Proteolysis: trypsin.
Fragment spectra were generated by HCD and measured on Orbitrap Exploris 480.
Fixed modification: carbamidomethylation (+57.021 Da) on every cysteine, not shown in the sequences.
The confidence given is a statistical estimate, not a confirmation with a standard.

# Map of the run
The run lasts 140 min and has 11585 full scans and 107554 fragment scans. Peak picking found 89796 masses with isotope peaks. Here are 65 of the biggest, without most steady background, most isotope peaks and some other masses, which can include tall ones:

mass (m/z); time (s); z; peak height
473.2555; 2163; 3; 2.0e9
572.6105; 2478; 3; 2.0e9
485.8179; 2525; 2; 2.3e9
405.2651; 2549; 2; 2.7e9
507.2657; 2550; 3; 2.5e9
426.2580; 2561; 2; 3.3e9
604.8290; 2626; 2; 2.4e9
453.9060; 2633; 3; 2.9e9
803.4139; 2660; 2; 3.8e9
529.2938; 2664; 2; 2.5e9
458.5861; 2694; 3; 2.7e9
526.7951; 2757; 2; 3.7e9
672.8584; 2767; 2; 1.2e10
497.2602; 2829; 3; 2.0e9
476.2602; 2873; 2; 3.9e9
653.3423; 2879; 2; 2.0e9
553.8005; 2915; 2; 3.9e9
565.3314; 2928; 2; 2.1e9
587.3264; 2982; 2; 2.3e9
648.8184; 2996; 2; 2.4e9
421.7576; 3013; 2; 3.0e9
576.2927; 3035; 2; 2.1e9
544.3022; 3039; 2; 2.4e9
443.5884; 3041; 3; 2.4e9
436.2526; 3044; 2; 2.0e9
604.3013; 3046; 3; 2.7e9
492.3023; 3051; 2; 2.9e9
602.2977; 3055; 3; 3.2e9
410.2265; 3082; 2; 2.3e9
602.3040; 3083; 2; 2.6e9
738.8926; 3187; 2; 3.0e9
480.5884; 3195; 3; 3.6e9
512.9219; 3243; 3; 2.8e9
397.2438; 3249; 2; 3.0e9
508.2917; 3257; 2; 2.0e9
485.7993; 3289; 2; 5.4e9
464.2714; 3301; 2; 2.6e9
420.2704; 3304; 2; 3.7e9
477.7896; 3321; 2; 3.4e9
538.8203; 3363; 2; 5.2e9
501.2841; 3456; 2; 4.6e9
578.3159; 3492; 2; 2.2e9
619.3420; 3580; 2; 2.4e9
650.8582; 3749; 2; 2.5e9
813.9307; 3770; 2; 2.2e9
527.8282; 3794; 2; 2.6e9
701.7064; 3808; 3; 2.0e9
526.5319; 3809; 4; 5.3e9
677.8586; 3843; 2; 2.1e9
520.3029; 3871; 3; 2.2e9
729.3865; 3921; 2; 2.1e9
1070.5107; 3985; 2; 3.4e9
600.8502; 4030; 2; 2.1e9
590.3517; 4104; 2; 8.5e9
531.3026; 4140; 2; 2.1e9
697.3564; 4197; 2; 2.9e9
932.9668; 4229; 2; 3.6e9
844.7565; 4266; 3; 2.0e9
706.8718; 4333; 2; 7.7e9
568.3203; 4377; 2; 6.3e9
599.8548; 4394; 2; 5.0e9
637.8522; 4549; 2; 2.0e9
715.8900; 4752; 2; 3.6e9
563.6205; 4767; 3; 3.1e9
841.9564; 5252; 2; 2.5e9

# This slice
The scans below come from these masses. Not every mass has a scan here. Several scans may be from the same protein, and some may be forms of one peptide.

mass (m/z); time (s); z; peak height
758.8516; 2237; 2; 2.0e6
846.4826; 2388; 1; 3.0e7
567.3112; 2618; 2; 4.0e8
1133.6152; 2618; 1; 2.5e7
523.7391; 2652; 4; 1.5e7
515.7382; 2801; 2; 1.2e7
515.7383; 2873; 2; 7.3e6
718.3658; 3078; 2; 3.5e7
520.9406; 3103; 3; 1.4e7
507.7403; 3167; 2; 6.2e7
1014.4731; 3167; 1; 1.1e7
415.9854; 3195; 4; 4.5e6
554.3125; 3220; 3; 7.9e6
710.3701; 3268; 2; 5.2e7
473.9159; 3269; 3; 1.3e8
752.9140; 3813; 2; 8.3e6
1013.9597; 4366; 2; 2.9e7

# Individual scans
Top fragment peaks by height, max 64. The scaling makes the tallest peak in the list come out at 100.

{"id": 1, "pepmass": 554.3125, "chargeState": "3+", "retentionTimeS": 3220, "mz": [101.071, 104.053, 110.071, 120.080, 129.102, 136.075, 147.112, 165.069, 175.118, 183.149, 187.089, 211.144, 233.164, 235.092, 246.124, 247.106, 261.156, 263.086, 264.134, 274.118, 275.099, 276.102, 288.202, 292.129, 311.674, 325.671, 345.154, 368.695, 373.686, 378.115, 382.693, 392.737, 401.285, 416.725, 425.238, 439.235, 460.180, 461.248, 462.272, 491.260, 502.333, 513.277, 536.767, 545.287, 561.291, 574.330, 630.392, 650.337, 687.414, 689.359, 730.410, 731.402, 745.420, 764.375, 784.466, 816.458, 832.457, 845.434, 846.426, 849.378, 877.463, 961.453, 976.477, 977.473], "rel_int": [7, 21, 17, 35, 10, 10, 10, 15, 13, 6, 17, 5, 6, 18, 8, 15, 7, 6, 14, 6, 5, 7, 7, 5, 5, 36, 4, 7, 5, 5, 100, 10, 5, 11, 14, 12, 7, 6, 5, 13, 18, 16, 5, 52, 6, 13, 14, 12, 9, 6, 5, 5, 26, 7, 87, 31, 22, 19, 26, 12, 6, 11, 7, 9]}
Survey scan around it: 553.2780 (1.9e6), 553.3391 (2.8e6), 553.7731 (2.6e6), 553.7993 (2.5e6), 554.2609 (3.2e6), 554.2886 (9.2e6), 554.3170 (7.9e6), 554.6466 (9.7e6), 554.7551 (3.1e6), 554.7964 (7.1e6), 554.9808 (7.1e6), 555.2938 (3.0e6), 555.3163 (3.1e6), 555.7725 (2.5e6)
Annotation: 175.118 [y1], 461.248 [y4], 574.330 [y5], 687.414 [y6], 784.466 [y7], 392.737 [y7++], 513.277 [b5], 650.337 [b6], 325.671 [b6++], 764.375 [b7], 382.693 [b7++], 877.463 [b8], 439.235 [b8++], 373.686 [b7-H2O++], 110.071 [immonium H]
Best candidate: RGAIDHNIPLITNAR (prob. 99%)
Protein: Carbamoyl-phosphate synthase (Glutamine-hydrolyzing) large subunit (carB, A0AAQ0LNT8, Bacteroides intestinalis)
Another precursor seems to contribute: MMDAVNGLEK [z=2] - 147.112 [y1], 263.086 [b2], 378.115 [b3], 730.410 [y7], 845.434 [y8], 976.477 [y9]

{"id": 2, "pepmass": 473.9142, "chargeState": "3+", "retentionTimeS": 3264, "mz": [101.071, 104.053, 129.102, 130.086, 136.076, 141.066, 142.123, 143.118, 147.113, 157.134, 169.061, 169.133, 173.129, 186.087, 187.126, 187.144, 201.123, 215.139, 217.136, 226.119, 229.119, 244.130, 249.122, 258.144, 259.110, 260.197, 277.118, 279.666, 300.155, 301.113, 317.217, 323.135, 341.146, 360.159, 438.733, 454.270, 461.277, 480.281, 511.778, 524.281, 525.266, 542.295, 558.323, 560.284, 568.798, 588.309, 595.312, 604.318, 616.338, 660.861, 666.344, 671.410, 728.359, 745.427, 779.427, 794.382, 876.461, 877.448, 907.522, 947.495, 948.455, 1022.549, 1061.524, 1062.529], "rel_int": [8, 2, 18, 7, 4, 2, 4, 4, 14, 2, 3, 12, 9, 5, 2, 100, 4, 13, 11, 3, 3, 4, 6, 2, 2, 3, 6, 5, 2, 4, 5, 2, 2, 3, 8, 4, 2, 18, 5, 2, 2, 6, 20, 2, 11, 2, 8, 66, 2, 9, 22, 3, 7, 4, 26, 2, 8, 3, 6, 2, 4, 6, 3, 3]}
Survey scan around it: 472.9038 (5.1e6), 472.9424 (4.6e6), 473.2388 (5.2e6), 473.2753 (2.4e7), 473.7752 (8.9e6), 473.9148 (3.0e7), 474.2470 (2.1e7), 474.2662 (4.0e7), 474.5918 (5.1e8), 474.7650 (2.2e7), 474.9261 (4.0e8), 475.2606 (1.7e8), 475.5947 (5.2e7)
Annotation: 147.113 [y1], 616.338 [y5], 876.461 [y7], 438.733 [y7++], 947.495 [y8], 1062.529 [y9], 588.309 [y10++], 1061.524 [b9], 129.102 [y1-H2O], 130.086 [y1-NH3], 244.130 [y2-H2O], 217.136 [a2], 104.053 [immonium M], 136.076 [immonium Y]
Best candidate: IMLDAPYTRPDK (prob. 90%)
Protein: Carbamoyl-phosphate synthase (Glutamine-hydrolyzing) large subunit (carB, A0AAQ0LNT8, Bacteroides intestinalis)
Another precursor seems to contribute: TIANDKLADYGLK [z=3] - 215.139 [b2], 260.197 [y2], 317.217 [y3], 480.281 [y4], 595.312 [y5], 666.344 [y6], 779.427 [y7], 907.522 [y8], 1022.549 [y9]

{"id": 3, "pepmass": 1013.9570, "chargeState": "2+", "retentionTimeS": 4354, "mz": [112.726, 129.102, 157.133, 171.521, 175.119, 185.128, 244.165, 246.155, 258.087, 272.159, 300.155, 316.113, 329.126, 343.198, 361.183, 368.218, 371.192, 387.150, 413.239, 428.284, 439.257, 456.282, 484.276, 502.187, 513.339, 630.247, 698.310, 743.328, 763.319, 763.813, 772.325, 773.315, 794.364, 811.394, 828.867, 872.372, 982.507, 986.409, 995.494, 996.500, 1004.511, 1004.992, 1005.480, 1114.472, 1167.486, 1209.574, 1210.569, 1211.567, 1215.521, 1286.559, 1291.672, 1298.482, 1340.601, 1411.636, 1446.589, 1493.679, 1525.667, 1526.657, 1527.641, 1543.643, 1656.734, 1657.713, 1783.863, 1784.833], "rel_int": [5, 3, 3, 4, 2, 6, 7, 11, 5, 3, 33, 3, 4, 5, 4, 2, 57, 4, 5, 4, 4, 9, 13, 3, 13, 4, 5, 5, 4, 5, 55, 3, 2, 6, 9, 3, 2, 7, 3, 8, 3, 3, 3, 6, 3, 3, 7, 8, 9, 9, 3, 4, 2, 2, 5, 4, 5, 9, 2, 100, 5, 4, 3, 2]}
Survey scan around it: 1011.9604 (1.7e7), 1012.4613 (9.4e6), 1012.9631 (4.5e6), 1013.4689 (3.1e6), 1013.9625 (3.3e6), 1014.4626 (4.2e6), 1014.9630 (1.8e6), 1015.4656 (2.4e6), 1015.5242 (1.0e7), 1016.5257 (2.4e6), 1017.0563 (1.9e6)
Annotation: none
Best candidate: no confident match

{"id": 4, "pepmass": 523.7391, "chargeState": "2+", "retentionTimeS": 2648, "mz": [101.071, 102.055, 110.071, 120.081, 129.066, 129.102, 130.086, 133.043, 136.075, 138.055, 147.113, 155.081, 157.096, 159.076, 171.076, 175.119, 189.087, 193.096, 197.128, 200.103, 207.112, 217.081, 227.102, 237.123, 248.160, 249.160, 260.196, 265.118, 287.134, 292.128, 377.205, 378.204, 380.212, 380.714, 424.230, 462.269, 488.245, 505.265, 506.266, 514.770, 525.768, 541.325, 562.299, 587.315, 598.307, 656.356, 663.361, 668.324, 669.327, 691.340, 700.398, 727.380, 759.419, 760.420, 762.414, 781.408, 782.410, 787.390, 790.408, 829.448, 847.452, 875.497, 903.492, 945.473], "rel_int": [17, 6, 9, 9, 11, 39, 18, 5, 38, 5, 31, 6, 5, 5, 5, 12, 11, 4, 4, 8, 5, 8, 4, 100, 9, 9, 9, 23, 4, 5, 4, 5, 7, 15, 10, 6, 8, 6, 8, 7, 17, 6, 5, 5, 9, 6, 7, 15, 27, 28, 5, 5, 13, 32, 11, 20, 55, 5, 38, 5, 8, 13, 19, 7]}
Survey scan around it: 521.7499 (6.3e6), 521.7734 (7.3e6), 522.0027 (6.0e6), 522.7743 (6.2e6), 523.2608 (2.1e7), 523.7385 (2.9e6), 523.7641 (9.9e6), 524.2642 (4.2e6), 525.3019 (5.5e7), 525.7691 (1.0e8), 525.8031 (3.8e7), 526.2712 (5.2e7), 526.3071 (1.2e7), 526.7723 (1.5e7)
Annotation: 147.113 [y1], 157.096 [b2], 130.086 [y1-NH3], 129.102 [a2], 120.081 [immonium F]
Best candidate: GVM[+15.9949]FSSGAM[+15.9949]K (prob. 50%); another sequence or form (prob. 50%)
Protein: Carbamoyl-phosphate synthase (Glutamine-hydrolyzing) large subunit (carB, A0AAQ0LNT8, Bacteroides intestinalis), if the peptide is right
Another precursor seems to contribute: TYLYQETK [z=2] - 248.160 [y2], 265.118 [b2], 377.205 [y3], 378.204 [b3], 505.265 [y4], 668.324 [y5], 669.327 [b5], 781.408 [y6]

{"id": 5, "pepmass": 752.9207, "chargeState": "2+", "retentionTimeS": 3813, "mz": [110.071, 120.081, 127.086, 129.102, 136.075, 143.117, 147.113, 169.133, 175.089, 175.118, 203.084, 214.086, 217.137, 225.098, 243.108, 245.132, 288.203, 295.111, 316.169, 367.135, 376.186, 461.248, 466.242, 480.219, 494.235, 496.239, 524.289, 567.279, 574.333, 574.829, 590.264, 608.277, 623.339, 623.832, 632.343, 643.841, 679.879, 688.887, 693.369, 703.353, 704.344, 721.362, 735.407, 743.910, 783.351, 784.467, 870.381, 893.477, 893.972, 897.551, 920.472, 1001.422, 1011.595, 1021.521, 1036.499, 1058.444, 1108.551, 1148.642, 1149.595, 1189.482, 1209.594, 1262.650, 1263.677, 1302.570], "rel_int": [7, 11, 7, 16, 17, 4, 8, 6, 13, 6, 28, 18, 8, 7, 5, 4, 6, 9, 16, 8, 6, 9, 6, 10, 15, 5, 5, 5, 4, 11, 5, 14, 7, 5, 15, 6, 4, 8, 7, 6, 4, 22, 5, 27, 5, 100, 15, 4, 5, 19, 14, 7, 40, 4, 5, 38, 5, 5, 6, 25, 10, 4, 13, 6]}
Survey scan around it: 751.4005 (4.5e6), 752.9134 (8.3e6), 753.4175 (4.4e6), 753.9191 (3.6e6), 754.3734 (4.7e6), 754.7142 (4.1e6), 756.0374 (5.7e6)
Compared with scan 1, the neutral mass is about 156.09 Da lighter. Shared peaks include scan 1's y1, y4, y5 and y7. Moved by the same mass: that scan's b6 to 494.235 (b5 here), b7 to 608.277 (b6 here), b8 to 721.362 (b7 here).
Annotation: 175.118 [y1], 461.248 [y4], 574.333 [y5], 784.467 [y7], 897.551 [y8], 1011.595 [y9], 1148.642 [y10], 574.829 [y10++], 1263.677 [y11], 632.343 [y11++], 688.887 [y12++], 494.235 [b5], 608.277 [b6], 721.362 [b7], 623.339 [y11-H2O++], 623.832 [y11-NH3++], 679.879 [y12-H2O++], 590.264 [b6-H2O], 703.353 [b7-H2O], 466.242 [a5], 693.369 [a7], 743.910 [parent-H2O++], 367.135 [int. DHN], 480.219 [int. IDHN], 110.071 [immonium H]
Best candidate: GAIDHNIPLITNAR (prob. 90%)
Protein: Carbamoyl-phosphate synthase (Glutamine-hydrolyzing) large subunit (carB, A0AAQ0LNT8, Bacteroides intestinalis)
Another precursor seems to contribute: AMIMGMSSEAGYEK [z=2] - 147.113 [y1], 203.084 [b2], 316.169 [b3], 496.239 [y4], 567.279 [y5], 783.351 [y7], 870.381 [y8], 1001.422 [y9], 1058.444 [y10], 1189.482 [y11], 1302.570 [y12]

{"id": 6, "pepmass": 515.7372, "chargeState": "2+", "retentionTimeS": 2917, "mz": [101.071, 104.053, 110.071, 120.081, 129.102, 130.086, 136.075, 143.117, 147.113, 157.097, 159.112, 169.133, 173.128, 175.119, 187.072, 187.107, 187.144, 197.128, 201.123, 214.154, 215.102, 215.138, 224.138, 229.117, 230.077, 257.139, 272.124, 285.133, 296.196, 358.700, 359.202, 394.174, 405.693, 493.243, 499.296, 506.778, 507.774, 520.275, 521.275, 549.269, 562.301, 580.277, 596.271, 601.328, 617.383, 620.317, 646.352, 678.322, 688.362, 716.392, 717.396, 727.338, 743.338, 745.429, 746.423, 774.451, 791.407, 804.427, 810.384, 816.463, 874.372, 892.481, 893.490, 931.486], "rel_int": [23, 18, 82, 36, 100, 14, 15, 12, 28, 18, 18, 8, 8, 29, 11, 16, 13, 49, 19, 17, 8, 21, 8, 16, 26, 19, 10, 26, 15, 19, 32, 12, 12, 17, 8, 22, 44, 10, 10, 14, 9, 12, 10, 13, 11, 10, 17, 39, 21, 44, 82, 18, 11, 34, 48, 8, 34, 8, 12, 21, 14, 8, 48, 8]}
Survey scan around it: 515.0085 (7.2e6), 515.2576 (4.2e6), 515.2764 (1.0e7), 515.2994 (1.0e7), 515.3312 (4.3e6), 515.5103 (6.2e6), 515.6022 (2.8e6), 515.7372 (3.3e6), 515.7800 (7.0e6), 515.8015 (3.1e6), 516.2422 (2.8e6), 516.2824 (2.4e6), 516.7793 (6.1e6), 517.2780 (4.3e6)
Annotation: 147.113 [y1], 493.243 [y5], 580.277 [y6], 727.338 [y7], 874.372 [y8], 157.097 [b2], 130.086 [y1-NH3], 810.384 [y8-CH4SO], 129.102 [a2], 104.053 [immonium M], 120.081 [immonium F]
Best candidate: GVM[+15.9949]FSSGAMK (prob. 95%); GVMFSSGAM[+15.9949]K (prob. 5%)
The peaks do not settle the modification site.
Protein: Carbamoyl-phosphate synthase (Glutamine-hydrolyzing) large subunit (carB, A0AAQ0LNT8, Bacteroides intestinalis)

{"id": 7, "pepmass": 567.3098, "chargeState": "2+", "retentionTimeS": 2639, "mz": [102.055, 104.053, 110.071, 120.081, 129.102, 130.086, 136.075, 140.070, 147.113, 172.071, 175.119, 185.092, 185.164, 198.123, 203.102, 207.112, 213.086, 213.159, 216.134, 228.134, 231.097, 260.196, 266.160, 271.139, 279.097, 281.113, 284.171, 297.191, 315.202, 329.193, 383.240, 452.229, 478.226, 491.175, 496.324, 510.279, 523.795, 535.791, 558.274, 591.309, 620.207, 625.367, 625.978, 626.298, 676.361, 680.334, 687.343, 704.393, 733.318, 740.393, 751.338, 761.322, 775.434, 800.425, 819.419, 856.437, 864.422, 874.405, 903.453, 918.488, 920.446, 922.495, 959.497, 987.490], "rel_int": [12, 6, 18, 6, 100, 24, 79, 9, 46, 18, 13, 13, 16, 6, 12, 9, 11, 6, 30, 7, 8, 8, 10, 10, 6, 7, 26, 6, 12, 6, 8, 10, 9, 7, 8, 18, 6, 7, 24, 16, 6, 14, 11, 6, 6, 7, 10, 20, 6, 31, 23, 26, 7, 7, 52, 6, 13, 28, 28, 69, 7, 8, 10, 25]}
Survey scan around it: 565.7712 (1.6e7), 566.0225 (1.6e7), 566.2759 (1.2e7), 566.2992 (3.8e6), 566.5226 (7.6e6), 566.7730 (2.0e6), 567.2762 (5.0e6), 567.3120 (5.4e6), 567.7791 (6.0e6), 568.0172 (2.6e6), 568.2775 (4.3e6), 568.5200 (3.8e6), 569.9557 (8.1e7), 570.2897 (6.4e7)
Annotation: 175.119 [y1], 478.226 [y4], 591.309 [y5], 704.393 [y6], 819.419 [y7], 918.488 [y8], 523.795 [y9++], 216.134 [b2], 315.202 [b3], 959.497 [b9], 198.123 [b2-H2O], 297.191 [b3-H2O], 102.055 [immonium E]
Best candidate: SKVDLLESSR (prob. 99%)
Protein: Carbamoyl-phosphate synthase (Glutamine-hydrolyzing) large subunit (carB, A0AAQ0LNT8, Bacteroides intestinalis)
Another precursor seems to contribute: ETYDELVHK [z=2] - 147.113 [y1], 231.097 [b2], 284.171 [y2], 383.240 [y3], 496.324 [y4], 625.367 [y5], 740.393 [y6], 903.453 [y7]

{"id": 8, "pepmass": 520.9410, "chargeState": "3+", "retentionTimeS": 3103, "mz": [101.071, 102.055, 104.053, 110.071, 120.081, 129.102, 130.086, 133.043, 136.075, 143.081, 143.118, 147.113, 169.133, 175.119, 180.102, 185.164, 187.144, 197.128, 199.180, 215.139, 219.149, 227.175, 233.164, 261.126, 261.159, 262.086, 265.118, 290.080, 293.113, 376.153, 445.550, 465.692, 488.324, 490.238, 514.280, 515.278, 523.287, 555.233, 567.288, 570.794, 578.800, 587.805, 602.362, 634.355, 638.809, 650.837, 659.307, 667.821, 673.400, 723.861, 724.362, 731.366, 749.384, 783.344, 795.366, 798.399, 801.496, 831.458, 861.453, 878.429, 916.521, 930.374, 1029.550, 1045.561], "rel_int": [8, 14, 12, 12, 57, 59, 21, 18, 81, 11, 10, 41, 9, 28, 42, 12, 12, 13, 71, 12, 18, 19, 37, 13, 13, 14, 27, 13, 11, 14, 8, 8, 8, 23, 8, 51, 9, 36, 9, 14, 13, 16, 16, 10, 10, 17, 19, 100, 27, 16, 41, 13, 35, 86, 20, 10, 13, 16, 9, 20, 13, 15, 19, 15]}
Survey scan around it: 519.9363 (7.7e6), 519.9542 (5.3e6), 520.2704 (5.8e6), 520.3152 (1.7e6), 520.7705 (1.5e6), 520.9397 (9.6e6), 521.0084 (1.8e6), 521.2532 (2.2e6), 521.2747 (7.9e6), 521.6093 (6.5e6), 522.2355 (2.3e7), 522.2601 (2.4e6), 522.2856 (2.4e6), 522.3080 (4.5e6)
Annotation: 175.119 [y1], 488.324 [y4], 602.362 [y5], 673.400 [y6], 801.496 [y7], 916.521 [y8], 1045.561 [y9], 523.287 [y9++], 587.805 [y10++], 667.821 [y11++], 445.550 [y11+++], 724.362 [y12++], 227.175 [b2], 514.280 [y9-H2O++], 578.800 [y10-H2O++], 659.307 [y11-NH3++], 199.180 [a2], 102.055 [immonium E], 133.043 [immonium C(cam)]
Best candidate: LLCEEDKANSIIR (prob. 99%)
Protein: histidine kinase (luxQ_6, A0A6N2TF43, Bacteroides intestinalis)

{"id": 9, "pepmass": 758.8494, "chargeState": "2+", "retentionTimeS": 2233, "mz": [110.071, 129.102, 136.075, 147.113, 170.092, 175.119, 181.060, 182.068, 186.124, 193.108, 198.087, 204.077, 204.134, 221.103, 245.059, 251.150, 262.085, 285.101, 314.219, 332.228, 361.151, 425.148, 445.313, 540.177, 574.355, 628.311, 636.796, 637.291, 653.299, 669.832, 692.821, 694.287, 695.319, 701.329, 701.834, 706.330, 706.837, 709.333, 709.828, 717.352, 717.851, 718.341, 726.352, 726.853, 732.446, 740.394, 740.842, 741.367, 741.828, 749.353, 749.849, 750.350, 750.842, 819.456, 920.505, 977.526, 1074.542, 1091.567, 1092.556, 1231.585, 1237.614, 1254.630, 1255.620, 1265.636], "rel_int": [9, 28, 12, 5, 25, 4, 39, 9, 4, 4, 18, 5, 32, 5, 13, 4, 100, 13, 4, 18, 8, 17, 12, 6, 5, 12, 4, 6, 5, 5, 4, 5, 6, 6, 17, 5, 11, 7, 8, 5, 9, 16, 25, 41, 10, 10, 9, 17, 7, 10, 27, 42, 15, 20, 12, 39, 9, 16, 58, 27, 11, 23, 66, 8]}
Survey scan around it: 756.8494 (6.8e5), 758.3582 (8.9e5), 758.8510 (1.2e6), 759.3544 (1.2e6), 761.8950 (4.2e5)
Annotation: none
Best candidate: none found

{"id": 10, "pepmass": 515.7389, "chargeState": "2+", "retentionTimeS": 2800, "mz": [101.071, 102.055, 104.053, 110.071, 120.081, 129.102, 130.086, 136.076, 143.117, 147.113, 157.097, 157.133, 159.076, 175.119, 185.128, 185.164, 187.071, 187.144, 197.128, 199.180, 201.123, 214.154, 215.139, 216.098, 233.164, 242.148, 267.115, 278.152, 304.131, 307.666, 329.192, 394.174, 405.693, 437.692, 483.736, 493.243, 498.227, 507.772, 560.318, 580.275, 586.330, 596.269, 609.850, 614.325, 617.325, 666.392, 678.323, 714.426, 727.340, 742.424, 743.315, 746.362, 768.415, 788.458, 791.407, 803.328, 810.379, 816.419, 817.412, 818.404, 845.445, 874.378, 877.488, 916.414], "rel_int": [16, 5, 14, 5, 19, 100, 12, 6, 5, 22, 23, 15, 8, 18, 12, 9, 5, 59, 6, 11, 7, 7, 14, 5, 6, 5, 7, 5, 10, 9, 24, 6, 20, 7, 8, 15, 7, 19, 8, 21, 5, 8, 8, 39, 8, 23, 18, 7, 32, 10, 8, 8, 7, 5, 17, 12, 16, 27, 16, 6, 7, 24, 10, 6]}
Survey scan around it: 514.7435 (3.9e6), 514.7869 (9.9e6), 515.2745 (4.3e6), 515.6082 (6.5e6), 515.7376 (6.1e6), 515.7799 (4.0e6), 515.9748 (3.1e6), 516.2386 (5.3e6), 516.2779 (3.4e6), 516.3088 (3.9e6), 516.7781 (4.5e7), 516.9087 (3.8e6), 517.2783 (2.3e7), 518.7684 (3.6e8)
Same precursor as scan 6, but 2 min earlier. The peaks in common include scan 6's b2, y1, y5, y6, y7 and y8.
Annotation: 147.113 [y1], 278.152 [y2], 493.243 [y5], 580.275 [y6], 727.340 [y7], 874.378 [y8], 437.692 [y8++], 157.097 [b2], 304.131 [b3], 130.086 [y1-NH3], 810.379 [y8-CH4SO], 405.693 [y8-CH4SO++], 129.102 [a2], 483.736 [parent-CH4SO++], 216.098 [int. SGA], 104.053 [immonium M], 120.081 [immonium F]
Best candidate: GVM[+15.9949]FSSGAMK (prob. 99%)
Protein: Carbamoyl-phosphate synthase (Glutamine-hydrolyzing) large subunit (carB, A0AAQ0LNT8, Bacteroides intestinalis)

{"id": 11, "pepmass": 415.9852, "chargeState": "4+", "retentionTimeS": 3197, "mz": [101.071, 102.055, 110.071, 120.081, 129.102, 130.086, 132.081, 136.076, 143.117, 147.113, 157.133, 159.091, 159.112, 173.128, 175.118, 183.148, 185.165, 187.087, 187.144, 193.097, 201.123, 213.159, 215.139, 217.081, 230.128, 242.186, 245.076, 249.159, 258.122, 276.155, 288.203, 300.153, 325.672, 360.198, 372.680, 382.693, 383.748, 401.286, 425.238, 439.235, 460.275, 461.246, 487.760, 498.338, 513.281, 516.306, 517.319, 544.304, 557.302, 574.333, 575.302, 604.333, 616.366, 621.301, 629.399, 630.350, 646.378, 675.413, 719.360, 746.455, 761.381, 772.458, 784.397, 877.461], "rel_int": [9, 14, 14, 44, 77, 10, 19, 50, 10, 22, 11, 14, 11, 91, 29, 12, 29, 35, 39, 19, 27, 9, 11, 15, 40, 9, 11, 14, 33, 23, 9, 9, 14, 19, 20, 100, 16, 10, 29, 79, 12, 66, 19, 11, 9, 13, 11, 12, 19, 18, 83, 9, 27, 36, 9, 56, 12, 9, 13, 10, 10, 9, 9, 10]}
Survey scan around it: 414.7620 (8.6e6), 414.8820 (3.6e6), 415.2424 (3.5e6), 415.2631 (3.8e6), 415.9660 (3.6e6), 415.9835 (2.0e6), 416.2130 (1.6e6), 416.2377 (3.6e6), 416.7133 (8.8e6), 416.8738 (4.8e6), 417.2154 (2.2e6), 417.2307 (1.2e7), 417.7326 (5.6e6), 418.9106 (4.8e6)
Same neutral mass as scan 1, at another charge and at about the same time. Shared peaks include scan 1's b5, b6++, b7++, b8, b8++, y1, y4 and y5.
Annotation: 175.118 [y1], 360.198 [y3], 461.246 [y4], 574.333 [y5], 513.281 [b5], 325.672 [b6++], 382.693 [b7++], 877.461 [b8], 439.235 [b8++], 487.760 [b9++], 544.304 [b10++], 557.302 [y5-NH3], 300.153 [int. AID], 110.071 [immonium H]
Best candidate: RGAIDHNIPLITNAR (prob. 99%)
Protein: Carbamoyl-phosphate synthase (Glutamine-hydrolyzing) large subunit (carB, A0AAQ0LNT8, Bacteroides intestinalis)

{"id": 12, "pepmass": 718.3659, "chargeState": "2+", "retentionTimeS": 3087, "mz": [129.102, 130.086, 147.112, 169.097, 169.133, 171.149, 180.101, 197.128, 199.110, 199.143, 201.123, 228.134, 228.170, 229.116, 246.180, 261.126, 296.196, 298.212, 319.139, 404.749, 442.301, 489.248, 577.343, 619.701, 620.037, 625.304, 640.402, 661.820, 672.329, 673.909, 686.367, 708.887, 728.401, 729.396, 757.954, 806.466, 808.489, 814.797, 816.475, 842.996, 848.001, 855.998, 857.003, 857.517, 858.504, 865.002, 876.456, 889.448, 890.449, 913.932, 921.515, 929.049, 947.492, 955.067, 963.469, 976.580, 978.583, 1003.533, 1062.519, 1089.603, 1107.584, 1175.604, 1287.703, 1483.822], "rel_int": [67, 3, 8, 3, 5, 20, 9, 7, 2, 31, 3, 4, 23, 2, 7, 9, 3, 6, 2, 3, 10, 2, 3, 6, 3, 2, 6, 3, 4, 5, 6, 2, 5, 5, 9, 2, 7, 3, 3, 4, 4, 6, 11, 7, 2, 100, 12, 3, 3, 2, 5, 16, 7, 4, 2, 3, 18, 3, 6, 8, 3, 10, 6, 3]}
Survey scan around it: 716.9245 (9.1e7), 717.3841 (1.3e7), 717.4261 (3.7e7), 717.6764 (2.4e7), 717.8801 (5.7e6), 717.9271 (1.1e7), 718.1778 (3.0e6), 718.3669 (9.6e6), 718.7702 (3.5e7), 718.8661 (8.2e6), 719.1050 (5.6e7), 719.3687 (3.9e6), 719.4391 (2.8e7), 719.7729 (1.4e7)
Compared with scan 2, the neutral mass is about 16.00 Da heavier. The peaks in common include that scan's y1, y7, y8 and y9.
Annotation: 147.112 [y1], 876.456 [y7], 947.492 [y8], 1062.519 [y9], 1175.604 [y10], 661.820 [y11++], 261.126 [b2], 129.102 [y1-H2O], 130.086 [y1-NH3], 197.128 [b2-CH4SO], 686.367 [parent-CH4SO++]
Best candidate: IM[+15.9949]LDAPYTRPDK (prob. 90%)
Protein: Carbamoyl-phosphate synthase (Glutamine-hydrolyzing) large subunit (carB, A0AAQ0LNT8, Bacteroides intestinalis)

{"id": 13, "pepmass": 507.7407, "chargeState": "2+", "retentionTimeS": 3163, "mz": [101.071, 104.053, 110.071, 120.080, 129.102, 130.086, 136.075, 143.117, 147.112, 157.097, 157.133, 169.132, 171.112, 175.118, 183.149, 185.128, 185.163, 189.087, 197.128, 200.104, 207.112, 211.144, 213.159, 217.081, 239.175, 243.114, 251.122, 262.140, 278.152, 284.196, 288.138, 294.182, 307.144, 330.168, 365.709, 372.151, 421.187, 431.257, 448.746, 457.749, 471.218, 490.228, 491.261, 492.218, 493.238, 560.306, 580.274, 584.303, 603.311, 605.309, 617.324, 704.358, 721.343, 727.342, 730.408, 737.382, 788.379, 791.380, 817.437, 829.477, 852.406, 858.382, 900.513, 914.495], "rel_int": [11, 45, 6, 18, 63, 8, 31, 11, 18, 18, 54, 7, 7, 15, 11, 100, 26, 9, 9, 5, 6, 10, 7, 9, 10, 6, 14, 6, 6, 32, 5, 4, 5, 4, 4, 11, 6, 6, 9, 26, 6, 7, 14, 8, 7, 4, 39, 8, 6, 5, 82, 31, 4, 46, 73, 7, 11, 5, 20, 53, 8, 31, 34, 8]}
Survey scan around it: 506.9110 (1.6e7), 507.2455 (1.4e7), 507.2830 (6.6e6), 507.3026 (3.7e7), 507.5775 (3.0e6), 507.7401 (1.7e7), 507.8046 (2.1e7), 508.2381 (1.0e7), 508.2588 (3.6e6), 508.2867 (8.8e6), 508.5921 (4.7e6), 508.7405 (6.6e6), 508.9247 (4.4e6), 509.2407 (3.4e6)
Relative to scan 6, this peptide measures about 15.99 Da lighter. The peaks in common include scan 6's b2, y1, y5, y6 and y7. Shifted by that mass: that scan's y8 to 858.382.
Annotation: 147.112 [y1], 278.152 [y2], 493.238 [y5], 580.274 [y6], 727.342 [y7], 858.382 [y8], 157.097 [b2], 288.138 [b3], 130.086 [y1-NH3], 129.102 [a2], 104.053 [immonium M], 120.080 [immonium F]
Best candidate: GVMFSSGAMK (prob. 99%)
Protein: Carbamoyl-phosphate synthase (Glutamine-hydrolyzing) large subunit (carB, A0AAQ0LNT8, Bacteroides intestinalis)
Another precursor seems to contribute: VPLTIEGER [z=2] - 175.118 [y1], 197.128 [b2], 490.228 [y4], 603.311 [y5], 704.358 [y6], 817.437 [y7], 914.495 [y8]

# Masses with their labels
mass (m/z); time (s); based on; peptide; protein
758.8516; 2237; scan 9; unknown; -
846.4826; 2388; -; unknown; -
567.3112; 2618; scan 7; SKVDLLESSR; carB
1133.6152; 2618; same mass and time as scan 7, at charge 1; SKVDLLESSR; carB
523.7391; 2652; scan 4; GVM[+15.9949]FSSGAM[+15.9949]K (only a guess); carB, if the peptide is right
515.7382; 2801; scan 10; GVM[+15.9949]FSSGAMK; carB
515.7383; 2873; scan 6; GVM[+15.9949]FSSGAMK (site uncertain); carB
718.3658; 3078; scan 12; IM[+15.9949]LDAPYTRPDK; carB
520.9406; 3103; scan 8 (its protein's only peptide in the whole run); LLCEEDKANSIIR; histidine kinase (A0A6N2TF43) (rests on one peptide)
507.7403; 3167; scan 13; GVMFSSGAMK; carB
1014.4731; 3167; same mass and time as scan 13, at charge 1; GVMFSSGAMK; carB
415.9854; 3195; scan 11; RGAIDHNIPLITNAR; carB
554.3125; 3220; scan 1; RGAIDHNIPLITNAR; carB
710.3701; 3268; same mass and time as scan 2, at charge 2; IMLDAPYTRPDK; carB
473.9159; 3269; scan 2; IMLDAPYTRPDK; carB
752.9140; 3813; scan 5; GAIDHNIPLITNAR; carB
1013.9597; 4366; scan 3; unknown; -

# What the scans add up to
- Scans 1, 2, 5, 6, 7, 10, 11, 12 and 13: 5 peptides of Carbamoyl-phosphate synthase (Glutamine-hydrolyzing) large subunit (carB, A0AAQ0LNT8, Bacteroides intestinalis). These scans cover residues 865-876, 939-958 and 1032-1046 of its 1072 residues. Scan 4 may belong here too.